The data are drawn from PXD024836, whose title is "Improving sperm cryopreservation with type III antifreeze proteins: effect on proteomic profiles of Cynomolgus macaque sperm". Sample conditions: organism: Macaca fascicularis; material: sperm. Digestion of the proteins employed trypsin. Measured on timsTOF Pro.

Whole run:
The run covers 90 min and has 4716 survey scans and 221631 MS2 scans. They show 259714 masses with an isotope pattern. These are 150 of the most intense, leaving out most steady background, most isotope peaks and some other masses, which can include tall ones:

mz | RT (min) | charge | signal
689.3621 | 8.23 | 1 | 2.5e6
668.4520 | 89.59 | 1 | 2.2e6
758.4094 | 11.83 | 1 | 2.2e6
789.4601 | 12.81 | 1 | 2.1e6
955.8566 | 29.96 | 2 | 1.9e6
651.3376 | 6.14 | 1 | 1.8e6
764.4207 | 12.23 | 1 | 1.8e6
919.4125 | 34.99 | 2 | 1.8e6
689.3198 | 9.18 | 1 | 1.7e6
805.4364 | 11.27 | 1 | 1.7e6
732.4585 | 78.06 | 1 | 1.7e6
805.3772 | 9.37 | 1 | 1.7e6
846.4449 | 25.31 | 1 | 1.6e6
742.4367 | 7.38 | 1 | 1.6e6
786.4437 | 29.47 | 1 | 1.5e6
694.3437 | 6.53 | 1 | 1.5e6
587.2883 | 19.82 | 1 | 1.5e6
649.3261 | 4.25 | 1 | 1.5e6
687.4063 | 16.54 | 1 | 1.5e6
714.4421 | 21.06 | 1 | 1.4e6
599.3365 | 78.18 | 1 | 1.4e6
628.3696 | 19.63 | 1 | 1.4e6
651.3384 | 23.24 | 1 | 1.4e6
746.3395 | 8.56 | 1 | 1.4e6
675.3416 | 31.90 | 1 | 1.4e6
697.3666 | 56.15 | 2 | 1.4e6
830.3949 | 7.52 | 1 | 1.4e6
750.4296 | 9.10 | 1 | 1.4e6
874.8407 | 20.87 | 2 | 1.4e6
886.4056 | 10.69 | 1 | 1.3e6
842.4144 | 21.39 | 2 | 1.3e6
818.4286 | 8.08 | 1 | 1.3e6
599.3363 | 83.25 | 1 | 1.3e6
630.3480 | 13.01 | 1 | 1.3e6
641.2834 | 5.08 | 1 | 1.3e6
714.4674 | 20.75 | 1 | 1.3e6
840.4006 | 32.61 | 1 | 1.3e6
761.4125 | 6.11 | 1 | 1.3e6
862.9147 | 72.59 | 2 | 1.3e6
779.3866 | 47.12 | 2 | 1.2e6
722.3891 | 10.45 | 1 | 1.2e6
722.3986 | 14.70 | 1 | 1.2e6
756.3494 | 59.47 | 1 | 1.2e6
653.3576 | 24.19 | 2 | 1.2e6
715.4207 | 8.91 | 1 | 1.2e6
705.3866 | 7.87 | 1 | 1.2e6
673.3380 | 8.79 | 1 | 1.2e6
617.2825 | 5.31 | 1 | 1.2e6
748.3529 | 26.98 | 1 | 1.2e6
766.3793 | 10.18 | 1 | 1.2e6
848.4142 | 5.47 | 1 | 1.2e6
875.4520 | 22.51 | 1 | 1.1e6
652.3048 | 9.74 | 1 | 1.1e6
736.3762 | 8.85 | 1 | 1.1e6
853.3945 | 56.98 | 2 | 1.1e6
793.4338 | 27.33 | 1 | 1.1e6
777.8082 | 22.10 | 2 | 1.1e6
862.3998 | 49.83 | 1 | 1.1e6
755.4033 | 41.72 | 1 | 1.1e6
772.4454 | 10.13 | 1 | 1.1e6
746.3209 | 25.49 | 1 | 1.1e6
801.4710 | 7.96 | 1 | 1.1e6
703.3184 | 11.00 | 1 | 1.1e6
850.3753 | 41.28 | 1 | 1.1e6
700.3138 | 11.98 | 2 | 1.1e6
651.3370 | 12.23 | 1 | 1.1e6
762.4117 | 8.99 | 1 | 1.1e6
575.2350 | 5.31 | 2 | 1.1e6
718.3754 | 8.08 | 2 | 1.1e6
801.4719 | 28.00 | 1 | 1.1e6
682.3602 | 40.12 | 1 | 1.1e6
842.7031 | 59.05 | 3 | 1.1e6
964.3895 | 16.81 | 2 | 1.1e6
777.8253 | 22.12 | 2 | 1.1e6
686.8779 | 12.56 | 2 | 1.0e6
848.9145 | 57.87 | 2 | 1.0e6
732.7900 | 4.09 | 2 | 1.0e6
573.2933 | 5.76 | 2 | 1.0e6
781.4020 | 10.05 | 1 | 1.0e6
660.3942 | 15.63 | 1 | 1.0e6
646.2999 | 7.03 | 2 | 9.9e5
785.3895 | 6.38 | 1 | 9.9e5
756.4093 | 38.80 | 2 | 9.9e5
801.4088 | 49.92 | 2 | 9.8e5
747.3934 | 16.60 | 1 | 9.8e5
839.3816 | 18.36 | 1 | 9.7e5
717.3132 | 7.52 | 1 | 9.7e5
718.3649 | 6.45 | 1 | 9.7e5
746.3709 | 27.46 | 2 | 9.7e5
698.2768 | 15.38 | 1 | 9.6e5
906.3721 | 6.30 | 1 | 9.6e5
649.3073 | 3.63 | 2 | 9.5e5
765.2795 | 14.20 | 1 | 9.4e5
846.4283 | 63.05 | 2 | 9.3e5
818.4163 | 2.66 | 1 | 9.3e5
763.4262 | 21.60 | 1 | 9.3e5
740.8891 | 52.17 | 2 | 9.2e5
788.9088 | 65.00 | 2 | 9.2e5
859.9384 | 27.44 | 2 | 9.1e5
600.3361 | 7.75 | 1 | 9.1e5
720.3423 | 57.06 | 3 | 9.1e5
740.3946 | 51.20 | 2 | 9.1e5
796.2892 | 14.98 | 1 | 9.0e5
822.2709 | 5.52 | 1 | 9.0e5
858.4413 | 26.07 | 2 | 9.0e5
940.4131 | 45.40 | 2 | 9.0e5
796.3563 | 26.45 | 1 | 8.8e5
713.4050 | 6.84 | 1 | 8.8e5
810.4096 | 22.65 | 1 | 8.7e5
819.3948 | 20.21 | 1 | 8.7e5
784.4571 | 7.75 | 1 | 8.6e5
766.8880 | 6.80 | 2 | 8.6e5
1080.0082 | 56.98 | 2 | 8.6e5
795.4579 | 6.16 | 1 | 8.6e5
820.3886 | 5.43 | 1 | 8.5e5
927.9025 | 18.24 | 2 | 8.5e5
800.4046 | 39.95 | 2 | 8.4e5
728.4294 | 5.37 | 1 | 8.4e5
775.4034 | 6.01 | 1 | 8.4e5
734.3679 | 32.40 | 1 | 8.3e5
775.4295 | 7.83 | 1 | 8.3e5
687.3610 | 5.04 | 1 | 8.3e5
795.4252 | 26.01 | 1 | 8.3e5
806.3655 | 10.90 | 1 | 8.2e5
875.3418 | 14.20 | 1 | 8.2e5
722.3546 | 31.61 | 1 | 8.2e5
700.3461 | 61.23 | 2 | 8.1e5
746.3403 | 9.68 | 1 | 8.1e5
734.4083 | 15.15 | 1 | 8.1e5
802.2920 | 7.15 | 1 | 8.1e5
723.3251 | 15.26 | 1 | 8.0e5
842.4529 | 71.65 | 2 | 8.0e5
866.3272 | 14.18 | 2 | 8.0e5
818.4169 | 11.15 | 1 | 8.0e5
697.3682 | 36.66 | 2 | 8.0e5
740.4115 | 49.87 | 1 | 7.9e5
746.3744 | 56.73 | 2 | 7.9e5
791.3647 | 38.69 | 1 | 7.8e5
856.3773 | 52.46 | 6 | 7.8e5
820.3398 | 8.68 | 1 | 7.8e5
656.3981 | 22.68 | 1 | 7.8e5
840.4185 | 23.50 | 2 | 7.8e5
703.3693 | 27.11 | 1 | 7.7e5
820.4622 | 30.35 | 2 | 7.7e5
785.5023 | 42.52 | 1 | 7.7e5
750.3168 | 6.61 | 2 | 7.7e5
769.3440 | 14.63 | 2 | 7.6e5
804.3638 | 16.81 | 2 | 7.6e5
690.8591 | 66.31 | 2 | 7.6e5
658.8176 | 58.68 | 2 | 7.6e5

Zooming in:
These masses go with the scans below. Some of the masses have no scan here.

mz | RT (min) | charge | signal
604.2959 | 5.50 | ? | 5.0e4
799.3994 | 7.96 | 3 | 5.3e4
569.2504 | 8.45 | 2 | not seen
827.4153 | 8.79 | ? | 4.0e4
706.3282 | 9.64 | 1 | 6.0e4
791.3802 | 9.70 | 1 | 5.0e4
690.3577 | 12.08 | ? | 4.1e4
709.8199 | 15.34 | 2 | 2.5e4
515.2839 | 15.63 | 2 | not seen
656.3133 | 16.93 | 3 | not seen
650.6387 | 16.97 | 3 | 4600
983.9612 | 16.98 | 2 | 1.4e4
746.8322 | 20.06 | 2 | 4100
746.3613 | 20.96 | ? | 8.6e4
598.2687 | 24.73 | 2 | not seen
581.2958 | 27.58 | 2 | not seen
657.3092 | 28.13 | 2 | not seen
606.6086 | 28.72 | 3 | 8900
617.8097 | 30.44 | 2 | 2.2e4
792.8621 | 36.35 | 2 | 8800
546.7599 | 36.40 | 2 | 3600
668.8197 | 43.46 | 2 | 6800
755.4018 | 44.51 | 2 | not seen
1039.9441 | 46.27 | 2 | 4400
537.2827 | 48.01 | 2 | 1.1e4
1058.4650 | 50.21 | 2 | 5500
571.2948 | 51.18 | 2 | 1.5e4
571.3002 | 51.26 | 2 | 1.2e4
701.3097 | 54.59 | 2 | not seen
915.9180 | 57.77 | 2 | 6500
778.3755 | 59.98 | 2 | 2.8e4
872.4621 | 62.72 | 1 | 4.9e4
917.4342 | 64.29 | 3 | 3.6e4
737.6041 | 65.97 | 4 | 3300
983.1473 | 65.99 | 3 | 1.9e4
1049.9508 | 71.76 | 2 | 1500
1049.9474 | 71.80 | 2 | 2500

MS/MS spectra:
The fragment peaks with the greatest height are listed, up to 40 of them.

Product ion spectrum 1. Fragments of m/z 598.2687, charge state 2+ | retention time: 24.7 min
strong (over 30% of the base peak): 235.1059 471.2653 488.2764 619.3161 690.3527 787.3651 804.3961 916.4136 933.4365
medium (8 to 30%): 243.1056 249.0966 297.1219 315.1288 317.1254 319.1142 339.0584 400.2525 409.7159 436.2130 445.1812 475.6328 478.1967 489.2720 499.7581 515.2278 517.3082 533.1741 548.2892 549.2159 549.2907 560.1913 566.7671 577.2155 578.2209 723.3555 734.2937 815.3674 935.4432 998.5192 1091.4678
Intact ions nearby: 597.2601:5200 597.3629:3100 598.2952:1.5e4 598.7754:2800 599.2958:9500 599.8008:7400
Matched peaks: y4 488.2764 | y5 +M 619.3161 | y6 +A 690.3527 | y7 +N 804.3961 | y8 +E 933.4365 | b5 577.2155 | y7-NH3 787.3651 | y8-NH3 916.4136 | b5-NH3 560.1913 | a2 235.1059 | internal NQ 243.1056 | internal ENA 315.1288 | internal NAM 317.1254 | internal AMNQ 445.1812
Candidates:
1. DFENAMNQVK 99%

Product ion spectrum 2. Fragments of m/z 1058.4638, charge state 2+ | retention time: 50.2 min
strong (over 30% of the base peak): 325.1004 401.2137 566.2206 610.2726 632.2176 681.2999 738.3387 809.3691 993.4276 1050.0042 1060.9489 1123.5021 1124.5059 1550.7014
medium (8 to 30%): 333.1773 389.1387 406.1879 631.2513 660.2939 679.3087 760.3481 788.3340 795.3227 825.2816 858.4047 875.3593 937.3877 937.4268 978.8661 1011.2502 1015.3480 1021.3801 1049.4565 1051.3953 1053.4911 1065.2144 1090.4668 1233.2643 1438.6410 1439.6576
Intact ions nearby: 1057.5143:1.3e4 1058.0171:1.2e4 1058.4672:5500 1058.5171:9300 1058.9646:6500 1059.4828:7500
Matched peaks: y3 +GEK 333.1773 | y5 +NY 610.2726 | y6 +Q 738.3387 | y7 +A 809.3691 | y8 +Q 937.4268 | y9 +W 1123.5021 | y13 1550.7014 | b4 566.2206 | b5 +L 679.3087 | b8 +DQA 993.4276 | precursor-H2O 2+ 1049.4565 | y9 13C 1124.5059
Candidates:
1. C[+57.0215]YLELDQAWQAQNYGEK 99%

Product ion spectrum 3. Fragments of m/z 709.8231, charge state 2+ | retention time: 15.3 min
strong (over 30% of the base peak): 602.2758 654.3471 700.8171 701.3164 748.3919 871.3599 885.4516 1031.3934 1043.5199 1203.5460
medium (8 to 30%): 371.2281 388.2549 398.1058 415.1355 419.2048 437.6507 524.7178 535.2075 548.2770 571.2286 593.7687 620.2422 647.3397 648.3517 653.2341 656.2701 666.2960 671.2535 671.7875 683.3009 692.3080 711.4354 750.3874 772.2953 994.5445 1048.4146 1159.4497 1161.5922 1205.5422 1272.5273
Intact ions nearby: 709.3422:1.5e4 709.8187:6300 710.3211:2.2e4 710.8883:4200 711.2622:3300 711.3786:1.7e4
Matched peaks: y3 +QLK 388.2549 | y4 +C[+57.0215] 548.2770 | y5 +V 647.3397 | y6 +T 748.3919 | y7 +H 885.4516 | y9 +GT 1043.5199 | y10 +C[+57.0215] 1203.5460 | y10 2+ 602.2758 | y11 2+ +Q 666.2960 | b6 671.2535 | b7 +T 772.2953 | b8 +V 871.3599 | b9 +C[+57.0215] 1031.3934 | b10 +Q 1159.4497 | b11 +L 1272.5273 | y3-NH3 371.2281 | y10-NH3 2+ 593.7687 | b4-H2O 415.1355 | b6-H2O 653.2341 | b10-H2O 2+ 571.2286 | precursor-H2O 2+ 700.8171 | precursor-NH3 2+ 701.3164
Candidates:
1. SQC[+57.0215]GTHTVC[+57.0215]QLK 99%

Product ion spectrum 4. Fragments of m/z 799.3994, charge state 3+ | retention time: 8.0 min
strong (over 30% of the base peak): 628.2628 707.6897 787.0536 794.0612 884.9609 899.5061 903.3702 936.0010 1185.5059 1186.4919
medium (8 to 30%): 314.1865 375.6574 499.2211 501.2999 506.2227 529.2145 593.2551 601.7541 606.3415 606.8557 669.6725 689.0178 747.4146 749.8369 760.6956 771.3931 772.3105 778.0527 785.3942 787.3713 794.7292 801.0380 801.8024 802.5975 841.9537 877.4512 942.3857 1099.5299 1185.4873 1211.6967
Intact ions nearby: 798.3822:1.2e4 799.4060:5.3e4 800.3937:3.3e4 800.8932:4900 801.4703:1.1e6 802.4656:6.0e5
Matched peaks: y5 501.2999 | y9 899.5061 | y12 +PSK 1211.6967 | y12 2+ 606.3415 | y15 2+ +GPQ 747.4146 | y18 2+ +SST 884.9609 | b7 628.2628 | b10 +SST 903.3702 | b13 +GPQ 1185.5059 | b13 2+ 593.2551 | b11-H2O 942.3857
Candidates:
1. SSTGGHTSSTGPQPSKPSITPVSAK 60%
2. anything else 40%

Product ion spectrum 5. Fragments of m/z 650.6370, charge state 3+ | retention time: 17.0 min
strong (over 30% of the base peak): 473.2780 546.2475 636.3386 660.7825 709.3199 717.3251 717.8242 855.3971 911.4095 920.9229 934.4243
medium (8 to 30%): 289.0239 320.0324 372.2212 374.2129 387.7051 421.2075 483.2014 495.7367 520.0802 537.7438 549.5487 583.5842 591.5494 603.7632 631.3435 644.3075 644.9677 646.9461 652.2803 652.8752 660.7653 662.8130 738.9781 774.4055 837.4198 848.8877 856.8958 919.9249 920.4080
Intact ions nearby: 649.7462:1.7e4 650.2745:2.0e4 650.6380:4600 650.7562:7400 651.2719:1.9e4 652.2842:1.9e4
Matched peaks: none made
Candidates: unknown

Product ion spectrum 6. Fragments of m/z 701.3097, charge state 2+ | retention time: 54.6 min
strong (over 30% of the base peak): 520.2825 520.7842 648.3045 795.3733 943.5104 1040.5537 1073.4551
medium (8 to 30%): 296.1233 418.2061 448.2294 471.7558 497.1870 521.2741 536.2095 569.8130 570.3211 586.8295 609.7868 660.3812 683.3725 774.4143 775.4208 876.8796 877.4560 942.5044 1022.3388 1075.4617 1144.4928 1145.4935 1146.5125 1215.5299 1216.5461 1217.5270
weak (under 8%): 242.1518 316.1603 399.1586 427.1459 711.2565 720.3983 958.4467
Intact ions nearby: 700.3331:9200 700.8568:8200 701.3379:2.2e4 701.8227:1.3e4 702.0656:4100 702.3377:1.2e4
Matched peaks: y3 +LC[+57.0215]R 448.2294 | y5 +EA 648.3045 | y6 +F 795.3733 | y7 +Y 958.4467 | y8 +D 1073.4551 | y9 +A 1144.4928 | y10 +A 1215.5299
Candidates:
1. WAADYFEALC[+57.0215]R 99%

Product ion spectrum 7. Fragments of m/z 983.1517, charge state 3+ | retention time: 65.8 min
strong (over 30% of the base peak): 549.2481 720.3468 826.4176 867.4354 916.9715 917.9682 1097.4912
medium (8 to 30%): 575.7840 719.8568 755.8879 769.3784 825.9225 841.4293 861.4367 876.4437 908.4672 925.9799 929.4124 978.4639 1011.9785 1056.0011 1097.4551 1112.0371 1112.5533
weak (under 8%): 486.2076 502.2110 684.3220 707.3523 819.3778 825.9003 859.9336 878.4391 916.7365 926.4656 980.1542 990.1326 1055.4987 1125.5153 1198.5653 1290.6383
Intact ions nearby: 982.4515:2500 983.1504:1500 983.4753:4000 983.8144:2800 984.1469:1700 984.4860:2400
Matched peaks: y7 929.4124 | y9 +PA 1097.4912 | y9 2+ 549.2481 | b5 502.2110 | b8 +FLG 819.3778 | b13 2+ 684.3220 | b14 2+ +A 719.8568 | b15 2+ +V 769.3784 | b16 2+ +I 825.9225 | b17 2+ +T 876.4437 | b18 2+ +V 925.9799 | b17-H2O 2+ 867.4354 | b18-H2O 2+ 916.9715 | b16 2+ 13C 826.4176
Candidates:
1. ETAEAFLGHPVTNAVITVPAYFNDSQR 90%

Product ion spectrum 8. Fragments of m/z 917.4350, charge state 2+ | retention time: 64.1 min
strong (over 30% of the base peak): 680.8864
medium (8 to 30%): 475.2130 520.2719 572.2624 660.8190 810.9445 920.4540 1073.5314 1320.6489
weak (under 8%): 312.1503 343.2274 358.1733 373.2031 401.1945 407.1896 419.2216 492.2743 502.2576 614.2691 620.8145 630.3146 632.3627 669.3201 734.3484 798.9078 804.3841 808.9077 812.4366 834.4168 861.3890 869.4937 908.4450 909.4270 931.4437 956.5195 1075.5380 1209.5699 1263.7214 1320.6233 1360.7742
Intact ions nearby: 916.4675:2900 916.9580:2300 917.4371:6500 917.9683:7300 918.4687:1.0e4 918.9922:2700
Matched peaks: y9 1073.5314 | b5 614.2691 | b8 +FGL 931.4437 | precursor-H2O 2+ 908.4450
Candidates:
1. LDQQEFGLDLEELER 60%
2. anything else 40%

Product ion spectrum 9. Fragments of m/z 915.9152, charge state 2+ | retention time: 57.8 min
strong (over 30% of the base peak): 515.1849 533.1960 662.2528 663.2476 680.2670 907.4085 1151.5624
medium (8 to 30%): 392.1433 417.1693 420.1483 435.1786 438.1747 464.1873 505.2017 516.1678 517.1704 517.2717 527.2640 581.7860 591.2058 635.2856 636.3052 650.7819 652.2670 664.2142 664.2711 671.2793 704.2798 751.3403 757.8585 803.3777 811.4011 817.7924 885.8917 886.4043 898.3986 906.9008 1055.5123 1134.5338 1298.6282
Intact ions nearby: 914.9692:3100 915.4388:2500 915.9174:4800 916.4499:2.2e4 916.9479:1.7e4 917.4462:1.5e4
Matched peaks: y9 1151.5624 | y10 +F 1298.6282 | b5 533.1960 | b6 +F 680.2670 | y9-NH3 1134.5338 | b5-H2O 515.1849 | b5-NH3 516.1678 | b6-H2O 662.2528 | b6-NH3 663.2476 | precursor-H2O 2+ 906.9008 | precursor-NH3 2+ 907.4085 | internal FED 392.1433
Candidates:
1. ADMNTFPTFKFEDPK[+43.0058] 20%
2. ADMNTFPTFK[+43.0058]FEDPK 5%
3. anything else 75%

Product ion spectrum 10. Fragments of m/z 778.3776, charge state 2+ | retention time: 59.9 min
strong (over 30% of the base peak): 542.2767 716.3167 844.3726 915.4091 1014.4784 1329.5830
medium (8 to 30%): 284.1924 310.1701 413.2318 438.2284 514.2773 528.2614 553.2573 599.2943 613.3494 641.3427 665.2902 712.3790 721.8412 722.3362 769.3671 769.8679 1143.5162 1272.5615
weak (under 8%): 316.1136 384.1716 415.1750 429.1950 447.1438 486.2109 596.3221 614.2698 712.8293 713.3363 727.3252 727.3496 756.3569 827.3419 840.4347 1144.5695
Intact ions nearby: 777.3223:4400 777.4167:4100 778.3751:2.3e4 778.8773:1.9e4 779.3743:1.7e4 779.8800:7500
Matched peaks: y2 +YK 310.1701 | y4 +GA 438.2284 | y5 +D 553.2573 | y6 +Y 716.3167 | y7 +Q 844.3726 | y8 +A 915.4091 | y9 +V 1014.4784 | y10 +E 1143.5162 | y11 +E 1272.5615 | y12 +G 1329.5830 | y12 2+ 665.2902 | y13 2+ +L 721.8412 | b3 +LLG 284.1924 | b4 +E 413.2318 | b5 +E 542.2767 | b6 +V 641.3427 | b7 +A 712.3790 | b8 +Q 840.4347 | y7-NH3 827.3419 | y13-H2O 2+ 712.8293 | a5 514.2773 | a6 613.3494 | precursor-H2O 2+ 769.3671 | precursor-NH3 2+ 769.8679 | internal GEEV 415.1750 | internal LGEE 429.1950 | y13-H2O 2+ 13C 713.3363
Candidates:
1. LLGEEVAQYDGAYK 99%

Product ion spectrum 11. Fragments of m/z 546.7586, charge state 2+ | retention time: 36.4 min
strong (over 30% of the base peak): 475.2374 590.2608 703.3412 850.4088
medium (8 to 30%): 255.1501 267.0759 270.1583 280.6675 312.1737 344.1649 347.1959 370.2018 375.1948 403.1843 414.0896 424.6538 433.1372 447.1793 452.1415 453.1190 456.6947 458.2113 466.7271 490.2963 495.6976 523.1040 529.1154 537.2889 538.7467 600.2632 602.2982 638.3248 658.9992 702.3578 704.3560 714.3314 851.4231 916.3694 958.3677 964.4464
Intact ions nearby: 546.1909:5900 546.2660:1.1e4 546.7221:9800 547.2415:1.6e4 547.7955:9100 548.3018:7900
Matched peaks: y2 +HR 312.1737 | y3 +Y 475.2374 | y4 +D 590.2608 | y5 +L 703.3412 | y6 +F 850.4088 | y7 +N 964.4464 | y3-NH3 458.2113 | b5-H2O 600.2632 | internal NFL 375.1948
Candidates:
1. QNFLDYHR 99%

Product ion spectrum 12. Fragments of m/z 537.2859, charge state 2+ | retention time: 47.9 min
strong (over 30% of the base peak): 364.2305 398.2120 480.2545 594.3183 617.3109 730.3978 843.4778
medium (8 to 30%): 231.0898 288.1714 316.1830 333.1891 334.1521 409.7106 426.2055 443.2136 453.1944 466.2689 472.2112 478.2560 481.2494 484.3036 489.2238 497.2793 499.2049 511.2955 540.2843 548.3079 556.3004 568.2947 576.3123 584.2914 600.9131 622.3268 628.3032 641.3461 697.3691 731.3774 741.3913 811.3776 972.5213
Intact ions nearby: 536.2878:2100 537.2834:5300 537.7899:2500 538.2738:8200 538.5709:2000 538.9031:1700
Matched peaks: y2 +WK 333.1891 | y3 +F 480.2545 | y4 +H 617.3109 | y5 +I 730.3978 | y6 +I 843.4778 | y7 +E 972.5213 | b5 594.3183 | b6 +F 741.3913 | y7-NH3 2+ 478.2560 | b5-H2O 576.3123 | a3 316.1830 | internal FW 334.1521 | internal IIH 364.2305 | internal IHF 398.2120 | internal IIHF 511.2955 | internal IHFW 584.2914
Candidates:
1. TEIIHFWK 99%

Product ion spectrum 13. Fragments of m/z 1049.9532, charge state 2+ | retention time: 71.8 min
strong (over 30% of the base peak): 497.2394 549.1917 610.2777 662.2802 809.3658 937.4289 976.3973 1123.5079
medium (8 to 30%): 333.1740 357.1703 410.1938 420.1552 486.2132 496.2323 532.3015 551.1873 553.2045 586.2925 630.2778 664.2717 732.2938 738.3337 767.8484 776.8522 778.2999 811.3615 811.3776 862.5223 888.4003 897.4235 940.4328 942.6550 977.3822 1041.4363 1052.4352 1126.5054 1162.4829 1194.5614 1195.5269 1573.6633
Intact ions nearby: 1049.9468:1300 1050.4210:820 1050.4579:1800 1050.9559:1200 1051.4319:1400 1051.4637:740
Relative to scan 2, the neutral mass is about 17.02 Da lighter. Shared peaks include scan 2's y3, y5, y6, y7, y8 and y9. Shifted by that mass: scan 2's b4 to 549.1917, b5 to 662.2802, b8 to 976.3973.
Matched peaks: y3 +GEK 333.1740 | y4 +Y 496.2323 | y5 +N 610.2777 | y6 +Q 738.3337 | y7 +A 809.3658 | y8 +Q 937.4289 | y9 +W 1123.5079 | b3 +C[+39.9949]YL 420.1552 | b4 +E 549.1917 | b5 +L 662.2802 | b8 +DQA 976.3973 | b9 +W 1162.4829 | y15-NH3 2+ 888.4003 | precursor-NH3 2+ 1041.4363 | internal ELDQ 486.2132
Candidates:
1. C[+39.9949]YLELDQAWQAQNYGEK 70%
2. anything else 30%

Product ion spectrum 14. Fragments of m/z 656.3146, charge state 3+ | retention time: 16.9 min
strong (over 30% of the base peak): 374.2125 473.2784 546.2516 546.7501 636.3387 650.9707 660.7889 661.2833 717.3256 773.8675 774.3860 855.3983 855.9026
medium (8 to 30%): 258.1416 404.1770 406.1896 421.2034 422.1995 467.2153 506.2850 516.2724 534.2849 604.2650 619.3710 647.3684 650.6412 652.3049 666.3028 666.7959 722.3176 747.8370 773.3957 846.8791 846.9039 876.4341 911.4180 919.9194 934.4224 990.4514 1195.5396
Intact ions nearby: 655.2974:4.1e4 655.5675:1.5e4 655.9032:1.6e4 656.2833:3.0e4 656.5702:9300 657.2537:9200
Matched peaks: y4 374.2125 | y5 +V 473.2784 | y6 +Y 636.3387 | y7 +H 773.3957 | y8 2+ +C[+57.0215] 467.2153 | y9 +G 990.4514 | y10 2+ +T 546.2516 | y12 2+ +ND 660.7889 | y13 2+ +L 717.3256 | y14 2+ +I 773.8675 | y15 2+ +Y 855.3983 | y16 2+ +E 919.9194 | b2 +KE 258.1416 | b3 +Y 421.2034 | b4 +I 534.2849 | b5 +L 647.3684 | b7 +ND 876.4341 | b11 2+ 666.3028 | b12 2+ +Y 747.8370 | y15-NH3 2+ 846.8791 | y16-NH3 2+ 911.4180 | b3-NH3 404.1770 | b4-H2O 516.2724 | a5 619.3710 | precursor-NH3 3+ 650.6412 | y10 2+ 13C 546.7501 | precursor-NH3 3+ 13C 650.9707 | y15 2+ 13C 855.9026
Candidates:
1. KEYILNDTGC[+57.0215]HYVGAAR 99%

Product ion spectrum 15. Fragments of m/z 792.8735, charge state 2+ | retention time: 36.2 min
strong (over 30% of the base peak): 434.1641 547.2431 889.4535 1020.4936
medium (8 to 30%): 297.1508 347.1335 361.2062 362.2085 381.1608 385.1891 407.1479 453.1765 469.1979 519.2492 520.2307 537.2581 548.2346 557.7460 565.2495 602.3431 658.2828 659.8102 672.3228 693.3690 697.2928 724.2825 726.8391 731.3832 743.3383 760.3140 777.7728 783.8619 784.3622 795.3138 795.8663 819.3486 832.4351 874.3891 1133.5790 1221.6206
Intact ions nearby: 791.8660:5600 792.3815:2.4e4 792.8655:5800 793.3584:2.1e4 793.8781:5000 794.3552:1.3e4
Matched peaks: y3 +DVK 361.2062 | y5 +LQ 602.3431 | y6 +E 731.3832 | y7 +T 832.4351 | y8 +G 889.4535 | y9 +M 1020.4936 | y10 +I 1133.5790 | b5 565.2495 | b3-H2O 347.1335 | b4-H2O 434.1641 | b5-H2O 547.2431 | b5-NH3 548.2346 | a5 537.2581 | precursor-H2O 2+ 783.8619 | precursor-NH3 2+ 784.3622
Candidates:
1. YSNSIMGTELQDVK 99%

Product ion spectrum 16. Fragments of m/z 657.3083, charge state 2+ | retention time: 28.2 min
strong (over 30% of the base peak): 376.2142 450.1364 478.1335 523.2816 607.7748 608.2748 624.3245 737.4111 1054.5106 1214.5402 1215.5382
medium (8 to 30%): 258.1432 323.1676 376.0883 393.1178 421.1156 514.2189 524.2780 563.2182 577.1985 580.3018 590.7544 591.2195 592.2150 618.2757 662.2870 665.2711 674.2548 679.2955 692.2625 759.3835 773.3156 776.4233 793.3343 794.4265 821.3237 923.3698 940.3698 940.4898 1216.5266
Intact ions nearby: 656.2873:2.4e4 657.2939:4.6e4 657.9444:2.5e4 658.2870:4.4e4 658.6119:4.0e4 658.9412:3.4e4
Matched peaks: y3 +TQK 376.2142 | y4 +F 523.2816 | y5 +T 624.3245 | y6 +L 737.4111 | y7 +G 794.4265 | y9 +N[-17.0265]Y 1054.5106 | y10 +C[+57.0215] 1214.5402 | y10 2+ 607.7748 | b5 577.1985 | y2-NH3 258.1432 | y7-H2O 776.4233 | b7-H2O 773.3156 | internal C[+57.0215]N[-17.0265]Y 421.1156 | internal C[+57.0215]N[-17.0265]YG 478.1335 | y10 2+ 13C 608.2748 | y10 13C 1215.5382
Candidates:
1. VC[+57.0215]N[-17.0265]YGLTFTQK 75%
2. anything else 25%

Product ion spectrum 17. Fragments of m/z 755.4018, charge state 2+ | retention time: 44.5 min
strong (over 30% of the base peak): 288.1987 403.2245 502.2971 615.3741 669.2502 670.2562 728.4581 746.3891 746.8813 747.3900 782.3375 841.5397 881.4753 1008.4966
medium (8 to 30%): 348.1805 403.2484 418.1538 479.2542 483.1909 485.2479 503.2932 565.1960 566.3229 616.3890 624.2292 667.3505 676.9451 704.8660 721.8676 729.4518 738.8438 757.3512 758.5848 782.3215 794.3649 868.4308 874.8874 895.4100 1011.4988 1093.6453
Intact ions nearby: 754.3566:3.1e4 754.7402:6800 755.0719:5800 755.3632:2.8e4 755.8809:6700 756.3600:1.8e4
Matched peaks: y2 +LR 288.1987 | y3 +D 403.2245 | y4 +V 502.2971 | y5 +L 615.3741 | y6 +I 728.4581 | y7 +L 841.5397 | y13 2+ 704.8660 | b5 418.1538 | b7 +NH 669.2502 | b8 +L 782.3375 | b9 +I 895.4100 | b10 +L 1008.4966 | y12-H2O 2+ 667.3505 | precursor-H2O 2+ 746.3891 | precursor-NH3 2+ 746.8813
Candidates:
1. TGGSDNHLILVDLR 99%

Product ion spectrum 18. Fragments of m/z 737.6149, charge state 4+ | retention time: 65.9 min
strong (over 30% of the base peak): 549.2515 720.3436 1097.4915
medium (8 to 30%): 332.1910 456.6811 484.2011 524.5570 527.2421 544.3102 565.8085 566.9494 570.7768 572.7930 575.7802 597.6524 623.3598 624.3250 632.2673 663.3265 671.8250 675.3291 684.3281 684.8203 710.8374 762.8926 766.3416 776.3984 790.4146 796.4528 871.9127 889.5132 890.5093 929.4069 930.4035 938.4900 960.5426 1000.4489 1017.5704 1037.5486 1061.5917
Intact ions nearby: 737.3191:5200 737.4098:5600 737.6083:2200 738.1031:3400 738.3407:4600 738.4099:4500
The same neutral mass as scan 7, at another charge and at about the same time. The peaks in common include that scan's b13 2+, y7, y9 and y9 2+.
Matched peaks: y6 766.3416 | y7 +Y 929.4069 | y8 +A 1000.4489 | y9 +P 1097.4915 | y9 2+ 549.2515 | b13 2+ 684.3281 | b5-H2O 484.2011 | b13-H2O 2+ 675.3291 | b14-H2O 2+ 710.8374 | y7 13C 930.4035
Candidates:
1. ETAEAFLGHPVTNAVITVPAYFNDSQR 60%
2. anything else 40%

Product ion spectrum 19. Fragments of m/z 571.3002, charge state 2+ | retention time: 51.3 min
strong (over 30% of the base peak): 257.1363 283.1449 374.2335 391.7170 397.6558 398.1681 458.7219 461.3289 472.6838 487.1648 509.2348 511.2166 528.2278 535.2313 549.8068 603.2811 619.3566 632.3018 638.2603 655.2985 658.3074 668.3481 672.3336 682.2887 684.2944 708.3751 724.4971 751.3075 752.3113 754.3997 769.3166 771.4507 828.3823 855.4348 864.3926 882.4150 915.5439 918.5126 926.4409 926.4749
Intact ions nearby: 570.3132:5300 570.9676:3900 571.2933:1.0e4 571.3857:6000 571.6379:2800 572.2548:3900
Matched peaks: b4 535.2313 | b5 +F 682.2887 | b6 +S 769.3166 | b7 +I 882.4150 | b6-H2O 751.3075 | b7-H2O 864.3926
Candidates:
1. SHFYFSIIK 75%
2. HC[+57.0215]LGDVSILK 15%

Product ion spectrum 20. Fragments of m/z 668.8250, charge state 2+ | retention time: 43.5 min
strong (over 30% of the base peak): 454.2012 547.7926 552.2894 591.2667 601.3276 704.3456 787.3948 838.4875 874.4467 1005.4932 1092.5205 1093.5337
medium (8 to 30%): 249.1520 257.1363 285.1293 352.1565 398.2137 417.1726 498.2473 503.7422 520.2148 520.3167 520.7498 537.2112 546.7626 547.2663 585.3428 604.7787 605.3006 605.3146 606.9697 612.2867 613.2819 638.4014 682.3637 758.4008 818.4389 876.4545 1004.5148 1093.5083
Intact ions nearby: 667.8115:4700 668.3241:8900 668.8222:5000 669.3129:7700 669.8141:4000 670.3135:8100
Matched peaks: y3 +FC[+57.0215]K 454.2012 | y4 +H 591.2667 | y5 +L 704.3456 | y7 +GL 874.4467 | y8 +M 1005.4932 | y9 +S 1092.5205 | y9 2+ 546.7626 | y10 2+ +M 612.2867 | b5 520.2148 | internal LHF 398.2137 | y9 2+ 13C 547.2663
Candidates:
1. IMSMGLLHFC[+57.0215]K 99%

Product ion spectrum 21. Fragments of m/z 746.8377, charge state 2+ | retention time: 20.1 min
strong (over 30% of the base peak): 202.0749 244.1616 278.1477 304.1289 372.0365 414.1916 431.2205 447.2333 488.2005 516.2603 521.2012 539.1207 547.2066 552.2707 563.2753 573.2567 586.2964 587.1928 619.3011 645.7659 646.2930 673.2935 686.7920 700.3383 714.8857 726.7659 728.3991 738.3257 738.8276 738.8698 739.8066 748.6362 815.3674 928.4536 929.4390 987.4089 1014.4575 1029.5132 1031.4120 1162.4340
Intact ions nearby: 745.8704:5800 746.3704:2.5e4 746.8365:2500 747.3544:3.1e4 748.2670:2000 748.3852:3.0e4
Matched peaks: y2 +MK 278.1477 | y5 +GEV 563.2753 | y6 +H 700.3383 | y7 +D 815.3674 | y8 +I 928.4536 | y9 +T 1029.5132 | y11 2+ +FD 646.2930 | b9 987.4089 | b5-H2O 547.2066 | precursor-NH3 2+ 738.3257 | precursor-NH3 2+ 13C 738.8276
Candidates:
1. SNFDTIDHGEVMK 99%

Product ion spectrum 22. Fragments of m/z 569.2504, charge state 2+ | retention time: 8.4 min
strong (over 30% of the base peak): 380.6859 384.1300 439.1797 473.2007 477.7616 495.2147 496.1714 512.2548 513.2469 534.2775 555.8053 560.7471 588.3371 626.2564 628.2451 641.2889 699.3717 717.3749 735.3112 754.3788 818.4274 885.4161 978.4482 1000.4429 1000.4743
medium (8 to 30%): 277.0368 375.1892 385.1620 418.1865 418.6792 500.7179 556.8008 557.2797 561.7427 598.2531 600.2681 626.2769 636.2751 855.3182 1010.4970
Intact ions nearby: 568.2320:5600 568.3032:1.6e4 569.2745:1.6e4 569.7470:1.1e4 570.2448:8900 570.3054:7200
Matched peaks: y4 375.1892 | y5 +H 512.2548 | y6 +E 641.2889 | y7 +L 754.3788 | y8 +M 885.4161 | y9 +D 1000.4429 | y9 2+ 500.7179 | b3 +HDM 384.1300 | b5 +LE 626.2564 | b8 2+ +HGG 439.1797 | precursor-NH3 2+ 560.7471
Candidates:
1. HDMLEHGGNK 99%

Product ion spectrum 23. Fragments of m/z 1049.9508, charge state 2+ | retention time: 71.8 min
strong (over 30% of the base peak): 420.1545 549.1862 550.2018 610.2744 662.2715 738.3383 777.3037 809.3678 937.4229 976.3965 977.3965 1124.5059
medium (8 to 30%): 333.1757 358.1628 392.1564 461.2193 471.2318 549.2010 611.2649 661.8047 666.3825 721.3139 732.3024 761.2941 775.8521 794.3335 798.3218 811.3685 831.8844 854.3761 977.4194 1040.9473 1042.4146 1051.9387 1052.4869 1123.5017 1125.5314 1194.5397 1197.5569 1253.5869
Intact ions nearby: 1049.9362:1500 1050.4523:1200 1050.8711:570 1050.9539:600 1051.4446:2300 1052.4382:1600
Against scan 2, this peptide measures about 17.03 Da lighter. Recurring here: that scan's y3, y5, y6, y7, y8 and y9. Shifted by that mass: scan 2's b4 to 549.2010, b5 to 662.2715, b8 to 976.3965.
Matched peaks: y3 +GEK 333.1757 | y5 +NY 610.2744 | y6 +Q 738.3383 | y7 +A 809.3678 | y8 +Q 937.4229 | y9 +W 1123.5017 | y10 +A 1194.5397 | y11 2+ +Q 661.8047 | y13 2+ +LD 775.8521 | b3 +C[+39.9949]YL 420.1545 | b4 +E 549.2010 | b5 +L 662.2715 | b6 +D 777.3037 | b8 +QA 976.3965 | y6-NH3 721.3139 | a3 392.1564 | precursor-H2O 2+ 1040.9473 | b8 13C 977.3965
Candidates:
1. C[+39.9949]YLELDQAWQAQNYGEK 70%
2. anything else 30%

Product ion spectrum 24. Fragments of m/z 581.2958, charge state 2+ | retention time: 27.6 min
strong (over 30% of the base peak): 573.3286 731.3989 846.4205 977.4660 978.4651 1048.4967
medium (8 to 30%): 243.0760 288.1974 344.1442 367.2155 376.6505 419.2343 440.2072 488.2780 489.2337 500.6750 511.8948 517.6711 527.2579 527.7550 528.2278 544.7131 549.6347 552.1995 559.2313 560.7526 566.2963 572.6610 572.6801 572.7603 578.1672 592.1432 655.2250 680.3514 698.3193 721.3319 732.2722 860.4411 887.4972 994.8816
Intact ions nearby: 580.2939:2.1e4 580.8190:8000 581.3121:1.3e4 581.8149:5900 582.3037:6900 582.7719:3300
Matched peaks: y5 573.3286 | y7 +GT 731.3989 | y8 +D 846.4205 | y9 +M 977.4660 | y9 2+ 489.2337 | y10 +A 1048.4967
Candidates:
1. IAMDGTEGLVR 99%

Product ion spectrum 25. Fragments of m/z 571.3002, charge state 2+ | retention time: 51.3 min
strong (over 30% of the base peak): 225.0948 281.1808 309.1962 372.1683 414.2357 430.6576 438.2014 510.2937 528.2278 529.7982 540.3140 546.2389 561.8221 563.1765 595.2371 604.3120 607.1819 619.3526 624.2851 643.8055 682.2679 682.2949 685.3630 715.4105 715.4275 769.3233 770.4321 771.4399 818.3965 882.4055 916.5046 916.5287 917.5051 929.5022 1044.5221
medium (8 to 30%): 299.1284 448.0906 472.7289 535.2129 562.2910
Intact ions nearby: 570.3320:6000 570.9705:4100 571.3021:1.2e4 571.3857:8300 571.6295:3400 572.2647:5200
Matched peaks: y6 770.4321 | y7 +F 917.5051 | b2 +SH 225.0948 | b3 +F 372.1683 | b5 +YF 682.2949 | b6 +S 769.3233 | b7 +I 882.4055 | precursor-H2O 2+ 562.2910
Candidates:
1. SHFYFSIIK 98%

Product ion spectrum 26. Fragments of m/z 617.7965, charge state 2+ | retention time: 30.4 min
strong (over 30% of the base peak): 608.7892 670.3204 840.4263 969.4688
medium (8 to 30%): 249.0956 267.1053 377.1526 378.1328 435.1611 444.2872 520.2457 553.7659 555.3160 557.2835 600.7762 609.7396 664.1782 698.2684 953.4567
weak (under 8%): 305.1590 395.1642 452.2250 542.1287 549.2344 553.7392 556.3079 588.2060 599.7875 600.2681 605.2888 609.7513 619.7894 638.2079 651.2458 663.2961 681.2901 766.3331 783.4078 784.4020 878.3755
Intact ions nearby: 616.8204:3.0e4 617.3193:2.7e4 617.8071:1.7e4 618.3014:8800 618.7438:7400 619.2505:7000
Matched peaks: y5 670.3204 | y6 +I 783.4078 | y7 +G 840.4263 | y8 +E 969.4688 | y9 2+ +H 553.7659 | b3 +QHE 395.1642 | b7 766.3331 | y2-NH3 305.1590 | y3-NH3 452.2250 | b2-NH3 249.0956 | b3-H2O 377.1526 | b3-NH3 378.1328 | b4-NH3 435.1611 | precursor-H2O 2+ 608.7892 | internal HE 267.1053
Candidates:
1. QHEGINSFFR 99%

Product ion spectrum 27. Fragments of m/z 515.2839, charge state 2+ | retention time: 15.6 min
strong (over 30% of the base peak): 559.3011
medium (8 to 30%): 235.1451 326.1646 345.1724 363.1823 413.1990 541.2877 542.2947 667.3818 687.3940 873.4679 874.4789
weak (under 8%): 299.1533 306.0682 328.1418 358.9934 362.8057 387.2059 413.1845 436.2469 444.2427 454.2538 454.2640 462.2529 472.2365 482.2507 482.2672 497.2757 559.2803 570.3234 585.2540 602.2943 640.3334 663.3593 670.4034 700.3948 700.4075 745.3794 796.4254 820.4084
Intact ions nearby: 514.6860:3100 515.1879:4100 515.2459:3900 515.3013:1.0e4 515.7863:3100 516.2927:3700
Matched peaks: y3 +ESK 363.1823 | y4 +V 462.2529 | y5 +P 559.3011 | y6 +K 687.3940 | y7 +W 873.4679 | b6 667.3818 | b7 +E 796.4254 | y3-H2O 345.1724 | y4-H2O 444.2427 | y5-H2O 541.2877 | internal PVE 326.1646 | internal PVES 413.1990
Candidates:
1. GVWKPVESK 99%

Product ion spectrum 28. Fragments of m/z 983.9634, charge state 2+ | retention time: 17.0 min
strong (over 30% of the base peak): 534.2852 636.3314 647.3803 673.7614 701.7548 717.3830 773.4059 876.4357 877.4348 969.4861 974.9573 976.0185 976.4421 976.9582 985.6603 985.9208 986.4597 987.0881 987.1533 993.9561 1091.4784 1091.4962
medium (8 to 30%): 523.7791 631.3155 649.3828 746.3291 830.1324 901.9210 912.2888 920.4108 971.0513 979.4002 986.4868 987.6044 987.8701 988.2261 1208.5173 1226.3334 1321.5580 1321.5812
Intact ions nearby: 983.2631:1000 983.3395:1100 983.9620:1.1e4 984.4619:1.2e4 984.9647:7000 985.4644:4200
Same neutral mass as scan 14, in a different charge state and at about the same time. The peaks in common include that scan's b4, b5, b7, y6 and y7.
Matched peaks: y6 636.3314 | y7 +H 773.4059 | y10 +TGC[+57.0215] 1091.4962 | b4 534.2852 | b5 +L 647.3803 | b7 +ND 876.4357 | precursor-H2O 2+ 974.9573
Candidates:
1. KEYILNDTGC[+57.0215]HYVGAAR 90%

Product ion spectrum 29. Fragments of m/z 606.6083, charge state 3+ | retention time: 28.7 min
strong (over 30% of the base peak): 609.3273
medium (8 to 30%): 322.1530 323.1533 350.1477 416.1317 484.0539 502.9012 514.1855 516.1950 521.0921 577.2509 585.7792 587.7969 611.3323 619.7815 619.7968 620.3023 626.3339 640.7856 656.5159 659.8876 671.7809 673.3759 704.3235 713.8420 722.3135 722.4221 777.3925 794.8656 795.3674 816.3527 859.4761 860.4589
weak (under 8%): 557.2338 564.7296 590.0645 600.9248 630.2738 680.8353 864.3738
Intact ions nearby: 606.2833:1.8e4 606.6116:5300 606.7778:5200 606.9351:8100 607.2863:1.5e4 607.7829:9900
Matched peaks: y5 609.3273 | y6 +I 722.4221 | y7 +H 859.4761 | y10 2+ +TM[+15.9949]M 619.7968 | b11 2+ 722.3135 | y11-NH3 2+ 704.3235 | y10 2+ 13C 620.3023
Candidates:
1. TEYWTM[+15.9949]MHIPHVEK 45%
2. TEYWTMM[+15.9949]HIPHVEK 45%

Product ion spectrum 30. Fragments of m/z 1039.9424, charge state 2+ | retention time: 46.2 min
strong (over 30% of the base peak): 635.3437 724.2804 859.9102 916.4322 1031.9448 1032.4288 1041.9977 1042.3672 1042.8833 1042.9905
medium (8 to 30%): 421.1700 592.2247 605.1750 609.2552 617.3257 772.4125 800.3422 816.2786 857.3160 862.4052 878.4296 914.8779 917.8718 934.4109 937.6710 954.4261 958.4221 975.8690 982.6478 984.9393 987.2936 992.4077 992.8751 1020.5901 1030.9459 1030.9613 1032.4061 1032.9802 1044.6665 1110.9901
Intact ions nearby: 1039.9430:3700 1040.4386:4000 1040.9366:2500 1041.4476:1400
Matched peaks: y5 635.3437 | y6 +H 772.4125 | b6 724.2804 | b5-H2O 592.2247 | precursor-H2O 2+ 1030.9459
Candidates:
1. SEYTENYPC[+57.0215]YHSYLPR 60%
2. anything else 40%

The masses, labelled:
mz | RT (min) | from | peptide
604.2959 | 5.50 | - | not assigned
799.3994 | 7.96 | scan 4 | SSTGGHTSSTGPQPSKPSITPVSAK (uncertain)
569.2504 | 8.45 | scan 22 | HDMLEHGGNK
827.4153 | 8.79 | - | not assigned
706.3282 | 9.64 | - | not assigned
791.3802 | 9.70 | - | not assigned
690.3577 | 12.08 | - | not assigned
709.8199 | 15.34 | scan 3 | SQC[+57.0215]GTHTVC[+57.0215]QLK
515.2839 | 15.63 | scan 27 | GVWKPVESK
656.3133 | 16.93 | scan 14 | KEYILNDTGC[+57.0215]HYVGAAR
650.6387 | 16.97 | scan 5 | not assigned
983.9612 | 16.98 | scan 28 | KEYILNDTGC[+57.0215]HYVGAAR
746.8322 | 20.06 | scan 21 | SNFDTIDHGEVMK
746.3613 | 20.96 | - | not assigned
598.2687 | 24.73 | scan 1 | DFENAMNQVK
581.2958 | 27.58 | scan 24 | IAMDGTEGLVR
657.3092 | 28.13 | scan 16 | VC[+57.0215]N[-17.0265]YGLTFTQK (uncertain)
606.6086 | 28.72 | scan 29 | TEYWTM[+15.9949]MHIPHVEK (site uncertain)
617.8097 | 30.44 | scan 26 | QHEGINSFFR
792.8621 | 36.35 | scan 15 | YSNSIMGTELQDVK
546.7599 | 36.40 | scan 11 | QNFLDYHR
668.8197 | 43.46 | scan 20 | IMSMGLLHFC[+57.0215]K
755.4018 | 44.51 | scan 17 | TGGSDNHLILVDLR
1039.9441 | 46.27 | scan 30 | SEYTENYPC[+57.0215]YHSYLPR (uncertain)
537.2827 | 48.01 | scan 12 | TEIIHFWK
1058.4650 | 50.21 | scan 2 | C[+57.0215]YLELDQAWQAQNYGEK
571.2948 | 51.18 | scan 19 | SHFYFSIIK (uncertain)
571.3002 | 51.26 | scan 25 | SHFYFSIIK
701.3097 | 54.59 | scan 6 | WAADYFEALC[+57.0215]R
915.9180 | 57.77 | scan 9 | ADMNTFPTFKFEDPK[+43.0058] (only a guess)
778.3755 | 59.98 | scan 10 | LLGEEVAQYDGAYK
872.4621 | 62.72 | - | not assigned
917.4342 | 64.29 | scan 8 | LDQQEFGLDLEELER (uncertain)
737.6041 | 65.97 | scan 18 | ETAEAFLGHPVTNAVITVPAYFNDSQR (uncertain)
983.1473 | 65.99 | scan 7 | ETAEAFLGHPVTNAVITVPAYFNDSQR
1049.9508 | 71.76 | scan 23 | C[+39.9949]YLELDQAWQAQNYGEK (uncertain)
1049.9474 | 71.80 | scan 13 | C[+39.9949]YLELDQAWQAQNYGEK (uncertain)